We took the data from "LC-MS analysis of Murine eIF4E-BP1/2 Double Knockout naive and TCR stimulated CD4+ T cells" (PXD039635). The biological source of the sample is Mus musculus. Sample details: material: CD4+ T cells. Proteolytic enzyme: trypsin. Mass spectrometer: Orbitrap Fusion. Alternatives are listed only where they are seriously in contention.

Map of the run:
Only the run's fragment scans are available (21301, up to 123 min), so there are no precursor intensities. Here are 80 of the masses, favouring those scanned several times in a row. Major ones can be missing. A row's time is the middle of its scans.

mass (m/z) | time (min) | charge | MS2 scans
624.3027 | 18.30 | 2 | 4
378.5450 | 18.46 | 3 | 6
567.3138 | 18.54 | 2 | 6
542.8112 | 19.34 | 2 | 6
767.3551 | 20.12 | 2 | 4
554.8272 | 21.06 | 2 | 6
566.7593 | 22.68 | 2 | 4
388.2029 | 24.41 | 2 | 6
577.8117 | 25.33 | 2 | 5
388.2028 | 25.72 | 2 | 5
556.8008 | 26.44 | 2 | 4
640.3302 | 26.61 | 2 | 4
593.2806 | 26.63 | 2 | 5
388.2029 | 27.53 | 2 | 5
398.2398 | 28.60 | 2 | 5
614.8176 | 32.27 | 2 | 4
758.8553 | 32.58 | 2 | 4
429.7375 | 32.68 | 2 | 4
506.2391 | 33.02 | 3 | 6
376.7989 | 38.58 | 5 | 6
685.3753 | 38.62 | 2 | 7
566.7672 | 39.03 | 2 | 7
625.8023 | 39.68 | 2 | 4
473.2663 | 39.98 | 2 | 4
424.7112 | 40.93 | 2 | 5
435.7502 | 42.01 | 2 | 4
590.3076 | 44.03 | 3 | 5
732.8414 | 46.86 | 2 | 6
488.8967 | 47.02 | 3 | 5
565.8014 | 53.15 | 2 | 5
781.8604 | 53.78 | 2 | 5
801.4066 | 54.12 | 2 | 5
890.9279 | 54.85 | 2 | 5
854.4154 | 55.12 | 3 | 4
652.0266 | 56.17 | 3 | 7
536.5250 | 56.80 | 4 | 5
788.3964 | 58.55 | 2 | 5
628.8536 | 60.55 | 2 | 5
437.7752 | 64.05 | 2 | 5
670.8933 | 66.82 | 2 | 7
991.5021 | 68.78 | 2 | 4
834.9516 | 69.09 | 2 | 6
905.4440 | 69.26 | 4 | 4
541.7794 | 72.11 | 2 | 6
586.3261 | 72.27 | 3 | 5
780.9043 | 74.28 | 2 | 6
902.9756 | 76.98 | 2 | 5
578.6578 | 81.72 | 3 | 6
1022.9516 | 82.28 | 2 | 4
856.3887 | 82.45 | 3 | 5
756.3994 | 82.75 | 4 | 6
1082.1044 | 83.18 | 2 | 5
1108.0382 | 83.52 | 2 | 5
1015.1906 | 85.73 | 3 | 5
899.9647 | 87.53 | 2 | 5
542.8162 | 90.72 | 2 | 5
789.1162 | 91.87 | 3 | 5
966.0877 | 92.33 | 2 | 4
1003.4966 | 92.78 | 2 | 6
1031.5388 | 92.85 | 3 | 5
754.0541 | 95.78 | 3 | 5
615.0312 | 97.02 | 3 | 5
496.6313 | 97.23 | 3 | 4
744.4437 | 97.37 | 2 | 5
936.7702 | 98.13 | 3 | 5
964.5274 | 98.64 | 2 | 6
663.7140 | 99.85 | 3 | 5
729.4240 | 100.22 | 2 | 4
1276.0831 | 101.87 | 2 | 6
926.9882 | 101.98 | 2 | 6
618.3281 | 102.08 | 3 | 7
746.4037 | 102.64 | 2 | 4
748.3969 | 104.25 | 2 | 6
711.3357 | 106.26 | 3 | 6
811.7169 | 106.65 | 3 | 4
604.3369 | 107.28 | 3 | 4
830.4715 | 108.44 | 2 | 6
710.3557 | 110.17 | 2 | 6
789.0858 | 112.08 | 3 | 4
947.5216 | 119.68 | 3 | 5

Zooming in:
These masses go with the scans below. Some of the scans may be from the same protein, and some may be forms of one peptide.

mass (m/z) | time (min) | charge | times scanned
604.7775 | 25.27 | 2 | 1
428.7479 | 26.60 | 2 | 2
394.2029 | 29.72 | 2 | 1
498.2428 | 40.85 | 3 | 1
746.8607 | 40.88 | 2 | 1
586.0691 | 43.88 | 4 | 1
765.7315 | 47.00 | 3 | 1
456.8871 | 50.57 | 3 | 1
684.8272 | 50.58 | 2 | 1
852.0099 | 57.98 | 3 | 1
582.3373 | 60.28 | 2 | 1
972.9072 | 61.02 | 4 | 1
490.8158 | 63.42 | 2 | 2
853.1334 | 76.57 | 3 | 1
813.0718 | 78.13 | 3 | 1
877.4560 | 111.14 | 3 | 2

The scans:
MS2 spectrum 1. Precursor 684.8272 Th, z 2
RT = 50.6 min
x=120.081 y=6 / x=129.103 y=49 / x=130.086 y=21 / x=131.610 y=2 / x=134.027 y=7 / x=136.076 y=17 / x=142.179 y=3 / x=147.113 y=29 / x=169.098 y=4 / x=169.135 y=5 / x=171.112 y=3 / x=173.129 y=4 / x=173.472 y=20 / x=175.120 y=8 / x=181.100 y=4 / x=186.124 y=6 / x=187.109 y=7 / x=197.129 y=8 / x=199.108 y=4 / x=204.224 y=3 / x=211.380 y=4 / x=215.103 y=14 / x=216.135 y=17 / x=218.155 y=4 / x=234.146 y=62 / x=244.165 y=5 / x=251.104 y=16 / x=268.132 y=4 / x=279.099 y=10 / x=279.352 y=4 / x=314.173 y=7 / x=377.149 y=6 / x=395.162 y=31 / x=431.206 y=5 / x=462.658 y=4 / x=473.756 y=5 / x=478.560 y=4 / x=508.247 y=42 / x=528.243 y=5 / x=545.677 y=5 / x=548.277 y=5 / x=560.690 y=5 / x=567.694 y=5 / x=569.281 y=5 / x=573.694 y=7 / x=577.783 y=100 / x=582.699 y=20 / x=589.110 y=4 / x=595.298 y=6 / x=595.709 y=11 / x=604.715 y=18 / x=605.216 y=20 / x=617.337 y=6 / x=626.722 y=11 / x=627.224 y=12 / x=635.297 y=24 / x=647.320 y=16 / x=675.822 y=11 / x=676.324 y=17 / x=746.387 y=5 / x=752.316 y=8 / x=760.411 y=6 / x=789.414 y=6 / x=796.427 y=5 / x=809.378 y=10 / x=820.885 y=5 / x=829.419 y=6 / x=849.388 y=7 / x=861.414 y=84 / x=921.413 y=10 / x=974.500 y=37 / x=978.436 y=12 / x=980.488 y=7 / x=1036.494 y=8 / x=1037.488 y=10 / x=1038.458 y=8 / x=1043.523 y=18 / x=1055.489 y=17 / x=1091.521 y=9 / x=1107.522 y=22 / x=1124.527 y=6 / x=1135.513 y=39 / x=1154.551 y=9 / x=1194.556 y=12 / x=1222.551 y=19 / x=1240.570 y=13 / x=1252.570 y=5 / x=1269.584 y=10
Peak assignments: {"y1": 147.11, "y2": 234.15, "y3": 395.16, "y4": 508.25, "y6": 752.32, "y8": 1055.49, "y8²⁺": 528.24, "y9": 1154.55, "y9²⁺": 577.78, "y10": 1269.58, "y10²⁺": 635.30, "b2": 215.10, "b3": 314.17, "b5": 617.34, "b6": 746.39, "b7": 861.41, "b7²⁺": 431.21, "b8": 974.50, "b9": 1135.51, "b10": 1222.55, "y1-H2O": 129.10, "y1-NH3": 130.09, "y2-H2O": 216.14, "y3-H2O": 377.15, "y8-H2O": 1037.49, "y8-NH3": 1038.46, "y10-NH3": 1252.57, "a2": 187.11, "a9": 1107.52, "a10": 1194.56, "prec-H2O²⁺": 675.82, "prec-NH3²⁺": 676.32, "immonium F": 120.08}
Rank 1: VDVFREDLC[Carboxymethyl]SK
Est. probability: 99%
From: Proteasome activator complex subunit 1 (Psme1, P97371)

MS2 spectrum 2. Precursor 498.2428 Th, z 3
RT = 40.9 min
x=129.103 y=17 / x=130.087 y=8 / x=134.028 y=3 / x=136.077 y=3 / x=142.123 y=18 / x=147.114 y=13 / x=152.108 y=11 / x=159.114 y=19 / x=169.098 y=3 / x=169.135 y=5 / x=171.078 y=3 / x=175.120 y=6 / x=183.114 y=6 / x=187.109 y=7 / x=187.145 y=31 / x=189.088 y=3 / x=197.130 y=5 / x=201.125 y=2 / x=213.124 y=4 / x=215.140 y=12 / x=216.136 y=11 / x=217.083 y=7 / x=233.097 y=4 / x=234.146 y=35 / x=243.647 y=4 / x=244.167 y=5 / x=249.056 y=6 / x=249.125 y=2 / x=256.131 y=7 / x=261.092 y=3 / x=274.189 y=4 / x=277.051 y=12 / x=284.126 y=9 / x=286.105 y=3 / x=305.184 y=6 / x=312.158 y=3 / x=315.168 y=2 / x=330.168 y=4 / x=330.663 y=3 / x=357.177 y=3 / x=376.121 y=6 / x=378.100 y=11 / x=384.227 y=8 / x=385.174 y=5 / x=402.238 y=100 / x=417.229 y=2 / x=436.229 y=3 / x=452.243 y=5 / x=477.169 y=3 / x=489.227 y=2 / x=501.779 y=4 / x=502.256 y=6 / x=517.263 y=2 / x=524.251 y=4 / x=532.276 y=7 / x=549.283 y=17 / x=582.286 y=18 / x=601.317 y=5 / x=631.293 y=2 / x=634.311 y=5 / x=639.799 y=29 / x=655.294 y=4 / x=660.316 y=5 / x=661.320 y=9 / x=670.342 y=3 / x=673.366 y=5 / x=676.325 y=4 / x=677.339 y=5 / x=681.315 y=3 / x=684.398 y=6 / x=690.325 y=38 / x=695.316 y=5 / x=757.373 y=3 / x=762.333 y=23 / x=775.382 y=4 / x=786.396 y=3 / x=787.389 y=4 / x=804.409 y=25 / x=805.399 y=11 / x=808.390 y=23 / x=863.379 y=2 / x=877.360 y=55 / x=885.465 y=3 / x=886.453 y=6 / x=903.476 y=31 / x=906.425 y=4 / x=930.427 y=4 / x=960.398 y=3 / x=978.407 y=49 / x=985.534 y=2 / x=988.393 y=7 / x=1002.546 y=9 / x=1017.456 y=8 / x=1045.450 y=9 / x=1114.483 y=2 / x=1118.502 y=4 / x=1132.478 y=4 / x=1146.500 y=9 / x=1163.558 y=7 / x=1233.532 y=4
Peak assignments: {"y1": 147.11, "y2": 234.15, "y3": 305.18, "y4": 402.24, "y5": 517.26, "y6": 673.37, "y7": 804.41, "y8": 903.48, "y8²⁺": 452.24, "y9": 1002.55, "y9²⁺": 501.78, "y10": 1163.56, "y10²⁺": 582.29, "y11²⁺": 639.80, "y12²⁺": 690.33, "b2": 215.14, "b3": 330.17, "y1-H2O": 129.10, "y1-NH3": 130.09, "y2-H2O": 216.14, "y4-H2O": 384.23, "y7-H2O": 786.40, "y7-NH3": 787.39, "y8-H2O": 885.47, "y8-NH3": 886.45, "y12-H2O²⁺": 681.32, "b2-H2O": 197.13, "b3-H2O": 312.16, "a2": 187.15, "PA internal": 169.10, "TD-CO internal": 189.09, "TD internal": 217.08, "C[Carboxymethyl]V-CO internal": 233.10, "DC[Carboxymethyl]-CO internal": 249.06, "PAS internal": 256.13, "C[Carboxymethyl]V internal": 261.09, "DC[Carboxymethyl] internal": 277.05, "DPA internal": 284.13, "DC[Carboxymethyl]V internal": 376.12, "TDC[Carboxymethyl] internal": 378.10, "TDC[Carboxymethyl]V internal": 477.17}
Rank 1: LTDC[Carboxymethyl]VVMRDPASK
Est. probability: 99%
From: Heterogeneous nuclear ribonucleoproteins A2/B1 (Hnrnpa2b1, O88569)

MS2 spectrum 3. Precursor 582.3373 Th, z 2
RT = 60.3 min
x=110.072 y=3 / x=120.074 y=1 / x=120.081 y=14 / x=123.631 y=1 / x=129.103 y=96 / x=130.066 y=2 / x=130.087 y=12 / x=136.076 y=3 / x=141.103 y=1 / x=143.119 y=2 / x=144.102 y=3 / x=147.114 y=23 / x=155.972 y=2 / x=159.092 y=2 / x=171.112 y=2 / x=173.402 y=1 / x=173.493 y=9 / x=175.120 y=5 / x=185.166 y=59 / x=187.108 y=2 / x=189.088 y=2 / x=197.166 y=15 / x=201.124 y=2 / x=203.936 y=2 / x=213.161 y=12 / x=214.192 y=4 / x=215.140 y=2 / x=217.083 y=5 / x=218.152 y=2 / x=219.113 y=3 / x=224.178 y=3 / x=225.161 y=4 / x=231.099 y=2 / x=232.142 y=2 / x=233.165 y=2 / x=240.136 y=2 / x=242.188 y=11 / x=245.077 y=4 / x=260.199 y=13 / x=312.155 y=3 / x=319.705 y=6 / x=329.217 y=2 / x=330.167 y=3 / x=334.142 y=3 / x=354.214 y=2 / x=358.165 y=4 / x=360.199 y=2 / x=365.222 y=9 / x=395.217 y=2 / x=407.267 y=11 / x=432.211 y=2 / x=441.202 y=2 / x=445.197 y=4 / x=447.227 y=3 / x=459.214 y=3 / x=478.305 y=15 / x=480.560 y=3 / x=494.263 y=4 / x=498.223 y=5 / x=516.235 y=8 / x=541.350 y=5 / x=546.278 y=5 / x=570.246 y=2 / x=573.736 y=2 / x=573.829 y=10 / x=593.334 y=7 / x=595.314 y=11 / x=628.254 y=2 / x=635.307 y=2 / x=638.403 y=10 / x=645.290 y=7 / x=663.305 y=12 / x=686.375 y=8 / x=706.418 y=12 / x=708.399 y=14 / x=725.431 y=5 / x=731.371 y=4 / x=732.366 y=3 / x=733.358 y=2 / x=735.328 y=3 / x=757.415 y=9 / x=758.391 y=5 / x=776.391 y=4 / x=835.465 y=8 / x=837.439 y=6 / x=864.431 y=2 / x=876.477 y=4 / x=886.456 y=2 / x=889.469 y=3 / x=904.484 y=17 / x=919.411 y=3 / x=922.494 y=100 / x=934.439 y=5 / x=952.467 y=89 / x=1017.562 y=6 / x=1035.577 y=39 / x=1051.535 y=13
Peak assignments: {"y1": 147.11, "y2": 260.20, "y3": 407.27, "y4": 478.31, "y5": 593.33, "y6": 706.42, "y7": 835.47, "y8": 922.49, "y9": 1035.58, "b2": 242.19, "b3": 329.22, "b6": 686.38, "b7": 757.42, "b8": 904.48, "b9": 1017.56, "y1-H2O": 129.10, "y1-NH3": 130.09, "b2-H2O": 224.18, "b2-NH3": 225.16, "a2": 214.19, "prec-NH3²⁺": 573.83, "ISE-H2O internal": 312.16, "ISE internal": 330.17, "DAF internal": 334.14, "ELD internal": 358.17, "SELD internal": 445.20, "LDAF internal": 447.23, "immonium F": 120.08}
Rank 1: KISELDAFLK
Est. probability: 99%
From: Proteasome activator complex subunit 1 (Psme1, P97371)

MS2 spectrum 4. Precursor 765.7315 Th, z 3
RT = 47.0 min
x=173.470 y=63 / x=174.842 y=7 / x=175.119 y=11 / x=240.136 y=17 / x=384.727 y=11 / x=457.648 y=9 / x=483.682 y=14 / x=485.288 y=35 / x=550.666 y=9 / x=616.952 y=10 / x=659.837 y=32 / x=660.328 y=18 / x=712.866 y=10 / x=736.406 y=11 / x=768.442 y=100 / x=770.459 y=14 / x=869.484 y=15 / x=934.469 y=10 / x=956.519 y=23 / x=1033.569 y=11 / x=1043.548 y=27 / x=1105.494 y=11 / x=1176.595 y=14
Peak assignments: {"y1": 175.12, "y5": 485.29, "y8": 768.44, "y8²⁺": 384.73, "y9": 869.48, "y10": 956.52, "y11": 1043.55, "b2-NH3": 240.14, "b8-NH3": 736.41}
Rank 1: QKPTGIGAPAAC[Carboxymethyl]VSSTPSVPAAAR
Est. probability: 90%
From: Symplekin (Sympk, Q80X82)

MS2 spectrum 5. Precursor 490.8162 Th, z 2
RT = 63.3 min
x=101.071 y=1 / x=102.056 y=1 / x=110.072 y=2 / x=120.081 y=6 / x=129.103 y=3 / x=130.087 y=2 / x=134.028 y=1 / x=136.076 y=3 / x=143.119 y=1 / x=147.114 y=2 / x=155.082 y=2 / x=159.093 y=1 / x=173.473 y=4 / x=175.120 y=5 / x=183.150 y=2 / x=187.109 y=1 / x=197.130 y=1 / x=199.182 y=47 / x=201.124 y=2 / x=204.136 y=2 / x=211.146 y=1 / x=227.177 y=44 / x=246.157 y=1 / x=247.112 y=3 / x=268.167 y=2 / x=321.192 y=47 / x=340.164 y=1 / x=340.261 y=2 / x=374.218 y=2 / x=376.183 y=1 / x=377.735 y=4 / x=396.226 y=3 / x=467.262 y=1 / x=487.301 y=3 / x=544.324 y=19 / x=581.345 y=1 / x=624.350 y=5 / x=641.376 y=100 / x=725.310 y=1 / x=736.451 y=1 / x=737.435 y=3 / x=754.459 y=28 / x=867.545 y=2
Peak assignments: {"y1": 175.12, "y2": 246.16, "y3": 374.22, "y4": 487.30, "y5": 544.32, "y6": 641.38, "y6²⁺": 321.19, "y7": 754.46, "y7²⁺": 377.74, "y8": 867.55, "b2": 227.18, "b3": 340.26, "y6-NH3": 624.35, "y7-NH3": 737.44, "a2": 199.18, "PG internal": 155.08, "LP-CO internal": 183.15, "LP internal": 211.15, "LPG internal": 268.17, "PGLQ internal": 396.23, "PGLQA internal": 467.26, "immonium Q": 101.07}
Rank 1: LILPGLQAR
Est. probability: 99%
From: Stimulator of interferon genes protein (Sting1, Q3TBT3)

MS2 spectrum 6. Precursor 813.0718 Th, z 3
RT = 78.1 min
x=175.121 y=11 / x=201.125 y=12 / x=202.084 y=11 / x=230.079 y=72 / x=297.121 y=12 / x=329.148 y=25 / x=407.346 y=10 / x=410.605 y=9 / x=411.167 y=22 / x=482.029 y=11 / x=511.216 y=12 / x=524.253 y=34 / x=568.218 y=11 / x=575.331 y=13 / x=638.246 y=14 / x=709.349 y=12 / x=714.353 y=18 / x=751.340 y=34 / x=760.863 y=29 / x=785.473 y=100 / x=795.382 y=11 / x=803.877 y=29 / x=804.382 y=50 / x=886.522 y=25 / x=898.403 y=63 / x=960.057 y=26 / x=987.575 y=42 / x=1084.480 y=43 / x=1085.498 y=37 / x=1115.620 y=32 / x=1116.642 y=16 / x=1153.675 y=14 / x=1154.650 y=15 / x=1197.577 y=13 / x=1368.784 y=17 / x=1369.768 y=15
Peak assignments: {"y1": 175.12, "y4": 575.33, "y6": 785.47, "y7": 886.52, "y8": 987.58, "y9": 1115.62, "y12": 1368.78, "b2": 230.08, "b3": 329.15, "a2": 202.08}
Rank 1: DNVPDPDQTSPGVQTTPLIWTR
Est. probability: 90%
From: FXYD domain-containing ion transport regulator 5 (Fxyd5, P97808)

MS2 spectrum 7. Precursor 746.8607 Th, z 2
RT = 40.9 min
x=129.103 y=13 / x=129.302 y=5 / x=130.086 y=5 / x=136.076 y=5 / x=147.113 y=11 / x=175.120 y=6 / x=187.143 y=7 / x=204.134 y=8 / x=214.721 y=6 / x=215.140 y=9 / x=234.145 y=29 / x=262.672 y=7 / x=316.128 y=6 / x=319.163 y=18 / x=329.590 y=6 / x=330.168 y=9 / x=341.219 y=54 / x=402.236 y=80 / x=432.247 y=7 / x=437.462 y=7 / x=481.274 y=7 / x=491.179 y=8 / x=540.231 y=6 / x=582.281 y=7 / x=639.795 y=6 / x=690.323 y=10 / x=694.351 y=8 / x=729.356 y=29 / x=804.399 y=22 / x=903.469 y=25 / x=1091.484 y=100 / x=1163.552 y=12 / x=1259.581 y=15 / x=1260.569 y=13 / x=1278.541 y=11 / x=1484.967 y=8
The same neutral mass as scan 2, in a different charge state and at about the same time. The peaks in common include that scan's y2, y4, y7, y8, y10, y10²⁺, y11²⁺ and y12²⁺.
Peak assignments: {"y1": 147.11, "y2": 234.15, "y4": 402.24, "y7": 804.40, "y8": 903.47, "y10": 1163.55, "y10²⁺": 582.28, "y11²⁺": 639.80, "y12²⁺": 690.32, "b2": 215.14, "b3": 330.17, "b4": 491.18, "b9": 1091.48, "b11": 1259.58, "y1-H2O": 129.10, "y1-NH3": 130.09, "y11-H2O": 1260.57, "a2": 187.14}
Rank 1: LTDC[Carboxymethyl]VVMRDPASK
Est. probability: 99%
From: Heterogeneous nuclear ribonucleoproteins A2/B1 (Hnrnpa2b1, O88569)

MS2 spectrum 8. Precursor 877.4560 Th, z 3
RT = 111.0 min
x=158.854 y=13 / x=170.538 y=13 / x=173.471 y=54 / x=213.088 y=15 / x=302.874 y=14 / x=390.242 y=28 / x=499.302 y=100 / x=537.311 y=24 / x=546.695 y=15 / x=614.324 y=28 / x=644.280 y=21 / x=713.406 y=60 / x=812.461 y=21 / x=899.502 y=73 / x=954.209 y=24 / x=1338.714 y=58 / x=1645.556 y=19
Peak assignments: {"y4": 499.30, "y5": 614.32, "y6": 713.41, "y7": 812.46, "y8": 899.50, "y12": 1338.71, "b3": 390.24, "PD internal": 213.09, "YILF internal": 537.31}
Rank 1: LYILFPLDC[Carboxymethyl]GVPDNLSVVDPNIR
Est. probability: 90%
From: Stimulator of interferon genes protein (Sting1, Q3TBT3)

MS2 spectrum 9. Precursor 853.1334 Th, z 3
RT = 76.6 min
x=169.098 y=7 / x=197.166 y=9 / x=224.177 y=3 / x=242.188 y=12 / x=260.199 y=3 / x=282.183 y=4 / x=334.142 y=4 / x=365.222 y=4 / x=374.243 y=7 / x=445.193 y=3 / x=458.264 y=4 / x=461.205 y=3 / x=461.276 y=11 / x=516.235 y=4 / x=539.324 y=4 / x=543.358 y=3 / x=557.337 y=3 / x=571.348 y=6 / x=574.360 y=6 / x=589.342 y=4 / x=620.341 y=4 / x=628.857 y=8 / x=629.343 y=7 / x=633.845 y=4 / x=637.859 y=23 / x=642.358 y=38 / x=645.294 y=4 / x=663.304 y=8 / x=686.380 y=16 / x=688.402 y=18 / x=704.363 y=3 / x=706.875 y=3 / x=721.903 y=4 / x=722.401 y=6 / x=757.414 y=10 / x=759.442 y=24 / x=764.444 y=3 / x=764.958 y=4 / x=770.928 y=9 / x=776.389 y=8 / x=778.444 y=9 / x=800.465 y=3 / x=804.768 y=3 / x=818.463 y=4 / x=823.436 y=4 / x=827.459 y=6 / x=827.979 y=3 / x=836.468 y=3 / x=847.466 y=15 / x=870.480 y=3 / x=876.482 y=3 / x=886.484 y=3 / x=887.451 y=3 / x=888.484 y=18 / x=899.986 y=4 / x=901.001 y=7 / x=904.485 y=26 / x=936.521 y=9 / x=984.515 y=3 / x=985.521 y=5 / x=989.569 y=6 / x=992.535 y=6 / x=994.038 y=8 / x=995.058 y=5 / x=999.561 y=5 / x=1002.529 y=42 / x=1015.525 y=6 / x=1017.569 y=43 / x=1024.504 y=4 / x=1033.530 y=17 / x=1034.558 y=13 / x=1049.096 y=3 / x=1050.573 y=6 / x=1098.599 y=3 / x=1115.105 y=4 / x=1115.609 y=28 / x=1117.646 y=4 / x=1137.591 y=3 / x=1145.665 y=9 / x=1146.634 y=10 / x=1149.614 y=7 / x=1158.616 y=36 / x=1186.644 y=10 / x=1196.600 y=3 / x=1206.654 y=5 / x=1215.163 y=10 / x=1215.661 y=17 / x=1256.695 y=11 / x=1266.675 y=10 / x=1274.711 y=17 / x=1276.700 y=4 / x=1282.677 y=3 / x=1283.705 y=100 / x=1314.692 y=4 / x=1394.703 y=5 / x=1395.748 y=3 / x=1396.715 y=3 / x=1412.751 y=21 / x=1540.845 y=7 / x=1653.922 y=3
Compared with scan 3, the neutral mass is about 1393.72 Da heavier. The peaks in common include that scan's b2, b6, b7, b8, b9 and y2. Moved by the same mass: scan 3's y1 to 1540.85 (y14 here).
Peak assignments: {"y2": 260.20, "y3": 374.24, "y4": 461.28, "y5": 574.36, "y6": 688.40, "y7": 759.44, "y8": 888.48, "y9": 1002.53, "y10": 1115.61, "y11": 1186.64, "y12": 1283.71, "y12²⁺": 642.36, "y13": 1412.75, "y13²⁺": 706.88, "y14": 1540.85, "y14²⁺": 770.93, "y15": 1653.92, "y15²⁺": 827.46, "y16²⁺": 901.00, "y17²⁺": 936.52, "y18²⁺": 994.04, "y19²⁺": 1050.57, "y20²⁺": 1115.11, "y21²⁺": 1158.62, "y22²⁺": 1215.16, "b2": 242.19, "b4": 458.26, "b5": 571.35, "b6": 686.38, "b7": 757.41, "b8": 904.49, "b9": 1017.57, "b10": 1145.67, "b11": 1274.71, "b11²⁺": 637.86, "b13²⁺": 721.90, "b14²⁺": 778.44, "b16²⁺": 899.99, "b18²⁺": 992.54, "b21²⁺": 1149.61, "y5-NH3": 557.34, "y8-H2O": 870.48, "y9-H2O": 984.52, "y10-NH3": 1098.60, "y12-NH3": 1266.68, "y12-NH3²⁺": 633.85, "y15-H2O²⁺": 818.46, "y18-NH3²⁺": 985.52, "y22-NH3²⁺": 1206.65, "b2-H2O": 224.18, "b8-H2O": 886.48, "b8-NH3": 887.45, "b9-H2O": 999.56, "b11-H2O": 1256.70, "b11-H2O²⁺": 628.86, "b11-NH3²⁺": 629.34, "a9": 989.57, "prec-NH3³⁺": 847.47, "PA internal": 169.10, "PAL internal": 282.18, "DAF internal": 334.14, "SELD internal": 445.19, "b13²⁺ 13C": 722.40, "y22²⁺ 13C": 1215.66}
Rank 1: KISELDAFLKEPALNEANLSNLK
Est. probability: 99%
From: Proteasome activator complex subunit 1 (Psme1, P97371)

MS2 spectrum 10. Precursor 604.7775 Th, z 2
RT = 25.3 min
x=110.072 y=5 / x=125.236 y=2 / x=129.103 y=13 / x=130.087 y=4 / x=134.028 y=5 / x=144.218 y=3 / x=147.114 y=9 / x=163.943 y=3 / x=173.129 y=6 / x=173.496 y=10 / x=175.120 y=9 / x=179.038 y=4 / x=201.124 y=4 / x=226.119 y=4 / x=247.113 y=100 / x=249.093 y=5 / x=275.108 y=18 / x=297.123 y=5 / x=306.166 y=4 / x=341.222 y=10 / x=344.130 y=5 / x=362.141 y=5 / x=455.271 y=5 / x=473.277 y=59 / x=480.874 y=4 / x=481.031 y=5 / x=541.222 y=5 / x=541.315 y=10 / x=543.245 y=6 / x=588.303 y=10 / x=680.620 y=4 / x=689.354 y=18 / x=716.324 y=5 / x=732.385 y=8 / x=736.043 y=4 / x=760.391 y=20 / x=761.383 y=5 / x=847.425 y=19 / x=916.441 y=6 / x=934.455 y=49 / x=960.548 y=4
Peak assignments: {"y1": 147.11, "y4": 473.28, "y5": 588.30, "y6": 689.35, "y7": 760.39, "y8": 847.43, "y9": 934.46, "b2": 275.11, "b3": 362.14, "y1-H2O": 129.10, "y1-NH3": 130.09, "y9-H2O": 916.44, "b3-H2O": 344.13, "a1": 134.03, "a2": 247.11, "LS-CO internal": 173.13, "LS internal": 201.12, "PQ internal": 226.12}
Rank 1: C[Carboxymethyl]LSSATDPQTK
Est. probability: 99%
From: Protein transport protein Sec31A (Sec31a, Q3UPL0)

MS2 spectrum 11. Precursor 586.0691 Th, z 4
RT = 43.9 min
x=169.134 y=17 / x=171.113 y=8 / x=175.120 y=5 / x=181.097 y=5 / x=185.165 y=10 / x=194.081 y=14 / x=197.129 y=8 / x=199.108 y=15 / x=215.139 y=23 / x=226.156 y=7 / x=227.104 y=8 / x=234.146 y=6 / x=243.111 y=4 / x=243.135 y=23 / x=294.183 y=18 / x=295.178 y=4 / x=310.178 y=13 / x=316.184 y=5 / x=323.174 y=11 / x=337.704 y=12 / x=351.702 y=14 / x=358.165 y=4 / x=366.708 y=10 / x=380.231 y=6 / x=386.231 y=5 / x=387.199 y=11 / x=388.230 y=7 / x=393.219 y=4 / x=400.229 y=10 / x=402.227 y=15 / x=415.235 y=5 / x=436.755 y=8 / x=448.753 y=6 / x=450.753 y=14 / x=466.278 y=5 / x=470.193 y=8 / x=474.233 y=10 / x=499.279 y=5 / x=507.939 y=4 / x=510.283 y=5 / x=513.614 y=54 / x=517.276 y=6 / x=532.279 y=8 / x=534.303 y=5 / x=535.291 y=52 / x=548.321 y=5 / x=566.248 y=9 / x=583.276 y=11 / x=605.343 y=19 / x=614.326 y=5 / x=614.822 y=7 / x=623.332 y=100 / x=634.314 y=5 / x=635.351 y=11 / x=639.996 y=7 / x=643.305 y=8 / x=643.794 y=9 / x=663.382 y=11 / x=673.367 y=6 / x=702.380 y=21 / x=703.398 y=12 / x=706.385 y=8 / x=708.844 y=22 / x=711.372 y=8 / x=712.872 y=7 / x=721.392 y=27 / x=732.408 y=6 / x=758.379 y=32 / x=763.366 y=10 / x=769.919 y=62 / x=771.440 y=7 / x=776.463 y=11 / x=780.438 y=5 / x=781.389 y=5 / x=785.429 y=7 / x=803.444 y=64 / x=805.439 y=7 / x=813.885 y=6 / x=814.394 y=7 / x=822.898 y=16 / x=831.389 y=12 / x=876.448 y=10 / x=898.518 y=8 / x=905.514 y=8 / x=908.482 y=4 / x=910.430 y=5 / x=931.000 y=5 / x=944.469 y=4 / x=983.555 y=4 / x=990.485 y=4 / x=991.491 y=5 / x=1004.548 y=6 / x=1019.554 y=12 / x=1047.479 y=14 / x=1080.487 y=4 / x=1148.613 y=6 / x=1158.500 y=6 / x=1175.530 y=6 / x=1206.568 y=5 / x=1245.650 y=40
Peak assignments: {"y2": 234.15, "y5": 535.29, "y6": 663.38, "y7": 776.46, "y8": 905.51, "y9": 1019.55, "y9²⁺": 510.28, "y10": 1148.61, "y11": 1245.65, "y11²⁺": 623.33, "y13²⁺": 721.39, "y14²⁺": 769.92, "y14³⁺": 513.61, "y15²⁺": 805.44, "y18²⁺": 931.00, "b2": 199.11, "b7": 635.35, "b8": 732.41, "b8²⁺": 366.71, "b9": 803.44, "b9²⁺": 402.23, "b10²⁺": 450.75, "b11²⁺": 499.28, "y5-H2O": 517.28, "y11-H2O²⁺": 614.33, "y11-NH3²⁺": 614.82, "y13-NH3²⁺": 712.87, "b2-H2O": 181.10, "b9-H2O": 785.43, "b9-H2O²⁺": 393.22, "a2": 171.11, "PV-CO internal": 169.13, "PV internal": 197.13, "EL-CO internal": 215.14, "PK internal": 226.16, "PE internal": 227.10, "EL internal": 243.14, "PPV internal": 294.18, "PGPA internal": 323.17, "PGPK internal": 380.23, "PENE internal": 470.19, "PGPKPG internal": 534.30, "PKPGPA internal": 548.32, "PENEL internal": 583.28, "PENELK internal": 711.37}
Rank 1: TPGPKPGPAPPVPENELKPGFSK
Est. probability: 99%
From: FYN-binding protein 1 (Fyb1, O35601)

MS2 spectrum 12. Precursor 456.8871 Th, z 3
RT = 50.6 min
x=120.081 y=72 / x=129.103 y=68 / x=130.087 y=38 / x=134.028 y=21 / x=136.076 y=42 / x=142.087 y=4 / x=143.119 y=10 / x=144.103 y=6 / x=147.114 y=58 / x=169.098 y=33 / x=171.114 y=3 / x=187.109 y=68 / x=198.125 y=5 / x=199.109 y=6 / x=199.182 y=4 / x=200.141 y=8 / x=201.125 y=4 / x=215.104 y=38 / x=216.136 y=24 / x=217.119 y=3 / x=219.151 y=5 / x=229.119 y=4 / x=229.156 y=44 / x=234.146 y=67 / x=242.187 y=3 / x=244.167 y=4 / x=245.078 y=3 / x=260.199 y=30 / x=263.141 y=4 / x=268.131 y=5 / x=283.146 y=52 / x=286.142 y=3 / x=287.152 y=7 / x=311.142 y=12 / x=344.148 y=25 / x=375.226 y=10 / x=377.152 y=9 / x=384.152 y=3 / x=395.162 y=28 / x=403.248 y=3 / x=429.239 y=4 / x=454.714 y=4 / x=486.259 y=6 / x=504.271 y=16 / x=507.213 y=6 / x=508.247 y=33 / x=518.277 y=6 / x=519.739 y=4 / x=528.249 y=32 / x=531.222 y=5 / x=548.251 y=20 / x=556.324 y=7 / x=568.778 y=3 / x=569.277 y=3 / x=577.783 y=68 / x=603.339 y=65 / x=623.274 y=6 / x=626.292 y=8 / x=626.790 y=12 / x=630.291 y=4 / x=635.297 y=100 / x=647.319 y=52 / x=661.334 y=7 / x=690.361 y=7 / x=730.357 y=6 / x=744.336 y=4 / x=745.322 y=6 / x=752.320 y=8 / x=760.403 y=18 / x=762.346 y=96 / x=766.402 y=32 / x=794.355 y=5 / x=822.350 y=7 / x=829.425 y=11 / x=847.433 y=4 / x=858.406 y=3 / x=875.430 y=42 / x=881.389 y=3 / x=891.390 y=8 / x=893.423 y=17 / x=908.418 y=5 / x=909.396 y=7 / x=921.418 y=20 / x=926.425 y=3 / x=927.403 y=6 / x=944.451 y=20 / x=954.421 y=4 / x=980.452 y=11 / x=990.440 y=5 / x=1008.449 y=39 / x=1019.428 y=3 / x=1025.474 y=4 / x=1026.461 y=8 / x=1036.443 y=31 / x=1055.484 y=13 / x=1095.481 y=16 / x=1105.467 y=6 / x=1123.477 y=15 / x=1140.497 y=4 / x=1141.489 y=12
Same neutral mass as scan 1, at another charge and at about the same time. Shared peaks include that scan's y2, y3, y4, y6, y8, y8²⁺, y9²⁺ and y10²⁺.
Peak assignments: {"y1": 147.11, "y2": 234.15, "y3": 395.16, "y4": 508.25, "y5": 623.27, "y6": 752.32, "y7": 908.42, "y7²⁺": 454.71, "y8": 1055.48, "y8²⁺": 528.25, "y9²⁺": 577.78, "y10²⁺": 635.30, "b2": 215.10, "y1-H2O": 129.10, "y1-NH3": 130.09, "y2-H2O": 216.14, "y2-NH3": 217.12, "y3-H2O": 377.15, "y7-NH3": 891.39, "y8-NH3²⁺": 519.74, "y9-H2O²⁺": 568.78, "y10-H2O²⁺": 626.29, "y10-NH3²⁺": 626.79, "a2": 187.11, "VFR internal": 403.25, "DVFR internal": 518.28, "FRED internal": 548.25, "immonium F": 120.08, "y9-H2O²⁺ 13C": 569.28}
Rank 1: VDVFREDLC[Carboxymethyl]SK
Est. probability: 99%
From: Proteasome activator complex subunit 1 (Psme1, P97371)

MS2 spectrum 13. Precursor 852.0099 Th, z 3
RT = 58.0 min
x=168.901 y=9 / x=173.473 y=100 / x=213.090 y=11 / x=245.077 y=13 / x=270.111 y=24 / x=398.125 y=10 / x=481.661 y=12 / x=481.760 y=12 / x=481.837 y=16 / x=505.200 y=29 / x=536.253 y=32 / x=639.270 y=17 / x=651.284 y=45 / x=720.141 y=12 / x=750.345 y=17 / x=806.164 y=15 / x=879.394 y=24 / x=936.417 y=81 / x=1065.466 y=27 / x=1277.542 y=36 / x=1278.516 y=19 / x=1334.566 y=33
Peak assignments: {"y4": 536.25, "y5": 651.28, "y6": 750.35, "y7": 879.39, "y8": 936.42, "y9": 1065.47, "y11": 1277.54, "y11²⁺": 639.27, "y12": 1334.57, "PD internal": 213.09, "DE internal": 245.08, "GPD internal": 270.11}
Rank 1: FVDEEDGGDGQAGPDEGEVDSC[Carboxymethyl]LR
Est. probability: 90%
From: Actin-related protein 2/3 complex subunit 5 (Arpc5, Q9CPW4)

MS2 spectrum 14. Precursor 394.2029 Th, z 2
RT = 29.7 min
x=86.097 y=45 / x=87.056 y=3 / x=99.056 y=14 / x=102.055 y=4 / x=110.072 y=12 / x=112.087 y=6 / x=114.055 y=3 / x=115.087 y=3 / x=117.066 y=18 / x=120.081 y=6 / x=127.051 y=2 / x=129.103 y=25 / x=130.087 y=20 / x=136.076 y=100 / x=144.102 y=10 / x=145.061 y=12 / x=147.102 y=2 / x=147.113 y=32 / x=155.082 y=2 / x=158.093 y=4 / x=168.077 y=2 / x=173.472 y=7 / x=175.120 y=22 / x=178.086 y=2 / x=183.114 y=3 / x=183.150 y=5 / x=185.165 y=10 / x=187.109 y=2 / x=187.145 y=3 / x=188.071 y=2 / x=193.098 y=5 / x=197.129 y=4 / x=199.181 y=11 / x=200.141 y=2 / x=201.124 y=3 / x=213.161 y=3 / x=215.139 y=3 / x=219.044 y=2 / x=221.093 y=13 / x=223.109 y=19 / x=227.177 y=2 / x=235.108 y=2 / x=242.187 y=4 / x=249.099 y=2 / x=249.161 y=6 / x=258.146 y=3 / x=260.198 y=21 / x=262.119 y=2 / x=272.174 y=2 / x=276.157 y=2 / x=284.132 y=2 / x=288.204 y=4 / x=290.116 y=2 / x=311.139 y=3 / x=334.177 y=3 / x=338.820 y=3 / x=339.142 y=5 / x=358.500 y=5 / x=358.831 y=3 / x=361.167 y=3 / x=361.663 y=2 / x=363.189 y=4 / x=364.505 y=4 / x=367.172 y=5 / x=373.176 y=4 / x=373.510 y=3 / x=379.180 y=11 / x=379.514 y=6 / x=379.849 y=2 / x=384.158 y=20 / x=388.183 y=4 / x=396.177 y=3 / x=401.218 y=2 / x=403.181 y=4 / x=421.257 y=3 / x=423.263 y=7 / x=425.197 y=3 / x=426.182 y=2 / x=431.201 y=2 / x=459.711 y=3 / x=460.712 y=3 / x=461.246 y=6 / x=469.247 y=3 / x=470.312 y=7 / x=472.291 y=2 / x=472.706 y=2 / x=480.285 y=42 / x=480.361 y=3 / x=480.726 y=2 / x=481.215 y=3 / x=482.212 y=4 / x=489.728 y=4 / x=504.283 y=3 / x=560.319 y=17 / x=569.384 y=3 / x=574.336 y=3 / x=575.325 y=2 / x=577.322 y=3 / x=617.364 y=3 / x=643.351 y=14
Peak assignments: {"y1": 147.11, "y2": 260.20, "y3": 423.26, "y4": 480.29, "y5": 643.35, "b2": 145.06, "y1-H2O": 129.10, "y1-NH3": 130.09, "y2-H2O": 242.19, "b2-H2O": 127.05, "b3-H2O": 290.12, "a2": 117.07, "YG-CO internal": 193.10, "YG internal": 221.09, "GYI internal": 334.18, "YGY internal": 384.16, "immonium L/I": 86.10, "immonium Y": 136.08}
Rank 1: GSYGYIK
Est. probability: 99%
From: FYN-binding protein 1 (Fyb1, O35601)

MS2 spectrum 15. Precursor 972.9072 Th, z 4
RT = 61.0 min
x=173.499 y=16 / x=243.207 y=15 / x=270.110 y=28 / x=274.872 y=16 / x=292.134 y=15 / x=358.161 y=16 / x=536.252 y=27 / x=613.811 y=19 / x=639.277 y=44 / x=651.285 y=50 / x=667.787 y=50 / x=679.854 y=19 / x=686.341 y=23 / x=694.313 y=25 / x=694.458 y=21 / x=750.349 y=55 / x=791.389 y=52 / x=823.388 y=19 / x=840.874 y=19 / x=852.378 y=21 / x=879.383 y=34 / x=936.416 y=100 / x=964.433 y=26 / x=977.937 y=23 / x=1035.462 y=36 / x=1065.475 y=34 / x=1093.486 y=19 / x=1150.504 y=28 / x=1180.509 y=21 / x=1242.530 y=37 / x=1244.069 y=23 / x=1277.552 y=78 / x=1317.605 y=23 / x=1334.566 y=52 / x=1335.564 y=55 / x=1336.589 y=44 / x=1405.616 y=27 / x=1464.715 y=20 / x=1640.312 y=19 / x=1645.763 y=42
Compared with scan 13, the neutral mass is about 1334.59 Da heavier. Shared peaks include scan 13's y5, y6, y7, y8, y9, y11, y11²⁺ and y12.
Peak assignments: {"y4": 536.25, "y5": 651.29, "y6": 750.35, "y7": 879.38, "y8": 936.42, "y9": 1065.48, "y10": 1180.51, "y11": 1277.55, "y11²⁺": 639.28, "y12": 1334.57, "y12²⁺": 667.79, "y13": 1405.62, "b6": 686.34, "b8": 964.43, "b9": 1093.49, "b13²⁺": 791.39, "b16²⁺": 977.94, "b17²⁺": 1035.46, "b22²⁺": 1242.53, "b23³⁺": 852.38, "y13-H2O²⁺": 694.31, "b11-H2O": 1317.61, "GPD internal": 270.11, "y12 13C": 1335.56}
Rank 1: KVDVDEYDENKFVDEEDGGDGQAGPDEGEVDSC[Carboxymethyl]LR
Est. probability: 90%
From: Actin-related protein 2/3 complex subunit 5 (Arpc5, Q9CPW4)

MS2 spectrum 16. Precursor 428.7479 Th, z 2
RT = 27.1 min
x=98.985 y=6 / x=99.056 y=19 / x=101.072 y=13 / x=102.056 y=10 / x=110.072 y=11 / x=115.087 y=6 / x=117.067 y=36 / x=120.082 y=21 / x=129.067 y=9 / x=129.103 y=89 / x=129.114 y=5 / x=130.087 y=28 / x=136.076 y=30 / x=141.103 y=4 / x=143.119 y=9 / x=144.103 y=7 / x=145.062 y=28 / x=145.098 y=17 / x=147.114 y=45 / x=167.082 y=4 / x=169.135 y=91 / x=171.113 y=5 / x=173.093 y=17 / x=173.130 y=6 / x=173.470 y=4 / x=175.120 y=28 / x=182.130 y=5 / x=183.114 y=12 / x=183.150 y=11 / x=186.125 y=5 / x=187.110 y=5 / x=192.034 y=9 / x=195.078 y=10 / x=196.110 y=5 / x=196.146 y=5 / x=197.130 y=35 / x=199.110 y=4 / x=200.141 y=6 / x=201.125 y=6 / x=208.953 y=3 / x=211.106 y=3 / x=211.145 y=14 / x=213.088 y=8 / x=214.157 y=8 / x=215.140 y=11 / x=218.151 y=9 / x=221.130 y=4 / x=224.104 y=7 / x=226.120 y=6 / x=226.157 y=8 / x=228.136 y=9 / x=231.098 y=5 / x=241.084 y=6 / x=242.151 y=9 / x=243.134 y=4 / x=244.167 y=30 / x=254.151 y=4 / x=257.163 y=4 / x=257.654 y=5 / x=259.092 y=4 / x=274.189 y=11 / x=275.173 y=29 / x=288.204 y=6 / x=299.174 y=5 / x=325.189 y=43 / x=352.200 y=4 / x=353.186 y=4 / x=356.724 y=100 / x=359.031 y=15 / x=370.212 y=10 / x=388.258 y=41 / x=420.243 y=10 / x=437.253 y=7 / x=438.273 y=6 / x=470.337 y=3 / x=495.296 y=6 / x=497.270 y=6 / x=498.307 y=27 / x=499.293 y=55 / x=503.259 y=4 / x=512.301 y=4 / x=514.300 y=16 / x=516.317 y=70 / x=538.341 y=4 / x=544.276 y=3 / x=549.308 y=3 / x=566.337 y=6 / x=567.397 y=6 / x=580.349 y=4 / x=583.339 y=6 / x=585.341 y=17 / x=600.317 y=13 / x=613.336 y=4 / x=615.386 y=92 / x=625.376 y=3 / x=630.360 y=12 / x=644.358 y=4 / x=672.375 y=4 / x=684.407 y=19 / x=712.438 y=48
Peak assignments: {"y1": 147.11, "y2": 218.15, "y3": 275.17, "y4": 388.26, "y5": 516.32, "y6": 615.39, "y7": 712.44, "y7²⁺": 356.72, "b2": 145.06, "y1-H2O": 129.10, "y1-NH3": 130.09, "y2-H2O": 200.14, "y2-NH3": 201.13, "y3-H2O": 257.16, "y5-NH3": 499.29, "b3-H2O": 224.10, "a2": 117.07, "LGA internal": 242.15, "QLG internal": 299.17, "PVQ internal": 325.19, "QLGA internal": 370.21, "PVQL internal": 438.27, "PVQLG internal": 495.30, "PVQLGA internal": 566.34, "immonium Q": 101.07}
Rank 1: GSPVQLGAK
Est. probability: 99%
From: FYN-binding protein 1 (Fyb1, O35601)

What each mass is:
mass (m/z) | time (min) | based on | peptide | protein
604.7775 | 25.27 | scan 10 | C[Carboxymethyl]LSSATDPQTK | Sec31a
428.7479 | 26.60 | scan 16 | GSPVQLGAK | Fyb1
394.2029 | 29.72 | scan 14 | GSYGYIK | Fyb1
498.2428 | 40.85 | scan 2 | LTDC[Carboxymethyl]VVMRDPASK | Hnrnpa2b1
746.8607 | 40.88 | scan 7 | LTDC[Carboxymethyl]VVMRDPASK | Hnrnpa2b1
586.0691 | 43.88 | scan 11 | TPGPKPGPAPPVPENELKPGFSK | Fyb1
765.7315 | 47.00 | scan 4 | QKPTGIGAPAAC[Carboxymethyl]VSSTPSVPAAAR | Sympk
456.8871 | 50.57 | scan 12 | VDVFREDLC[Carboxymethyl]SK | Psme1
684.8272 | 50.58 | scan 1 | VDVFREDLC[Carboxymethyl]SK | Psme1
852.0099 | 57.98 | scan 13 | FVDEEDGGDGQAGPDEGEVDSC[Carboxymethyl]LR | Arpc5
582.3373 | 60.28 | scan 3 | KISELDAFLK | Psme1
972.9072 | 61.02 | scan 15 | KVDVDEYDENKFVDEEDGGDGQAGPDEGEVDSC[Carboxymethyl]LR | Arpc5
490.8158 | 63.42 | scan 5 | LILPGLQAR | Sting1
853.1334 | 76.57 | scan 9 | KISELDAFLKEPALNEANLSNLK | Psme1
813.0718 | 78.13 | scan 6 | DNVPDPDQTSPGVQTTPLIWTR | Fxyd5
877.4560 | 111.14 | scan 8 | LYILFPLDC[Carboxymethyl]GVPDNLSVVDPNIR | Sting1

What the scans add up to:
- Scans 1, 3, 9 and 12: 3 peptides of Proteasome activator complex subunit 1 (Psme1, P97371). These scans cover residues 14-24 and 36-58 of its 249 residues.
- Scans 5 and 8: 2 peptides of Stimulator of interferon genes protein (Sting1, Q3TBT3). These scans cover residues 169-177 and 197-219 of its 378 residues.
- Scans 11, 14 and 16: 3 peptides of FYN-binding protein 1 (Fyb1, O35601). These scans cover residues 148-170, 221-229 and 545-551 of its 819 residues.
- Scans 13 and 15: 2 peptides of Actin-related protein 2/3 complex subunit 5 (Arpc5, Q9CPW4). These scans cover residues 13-47 of its 151 residues.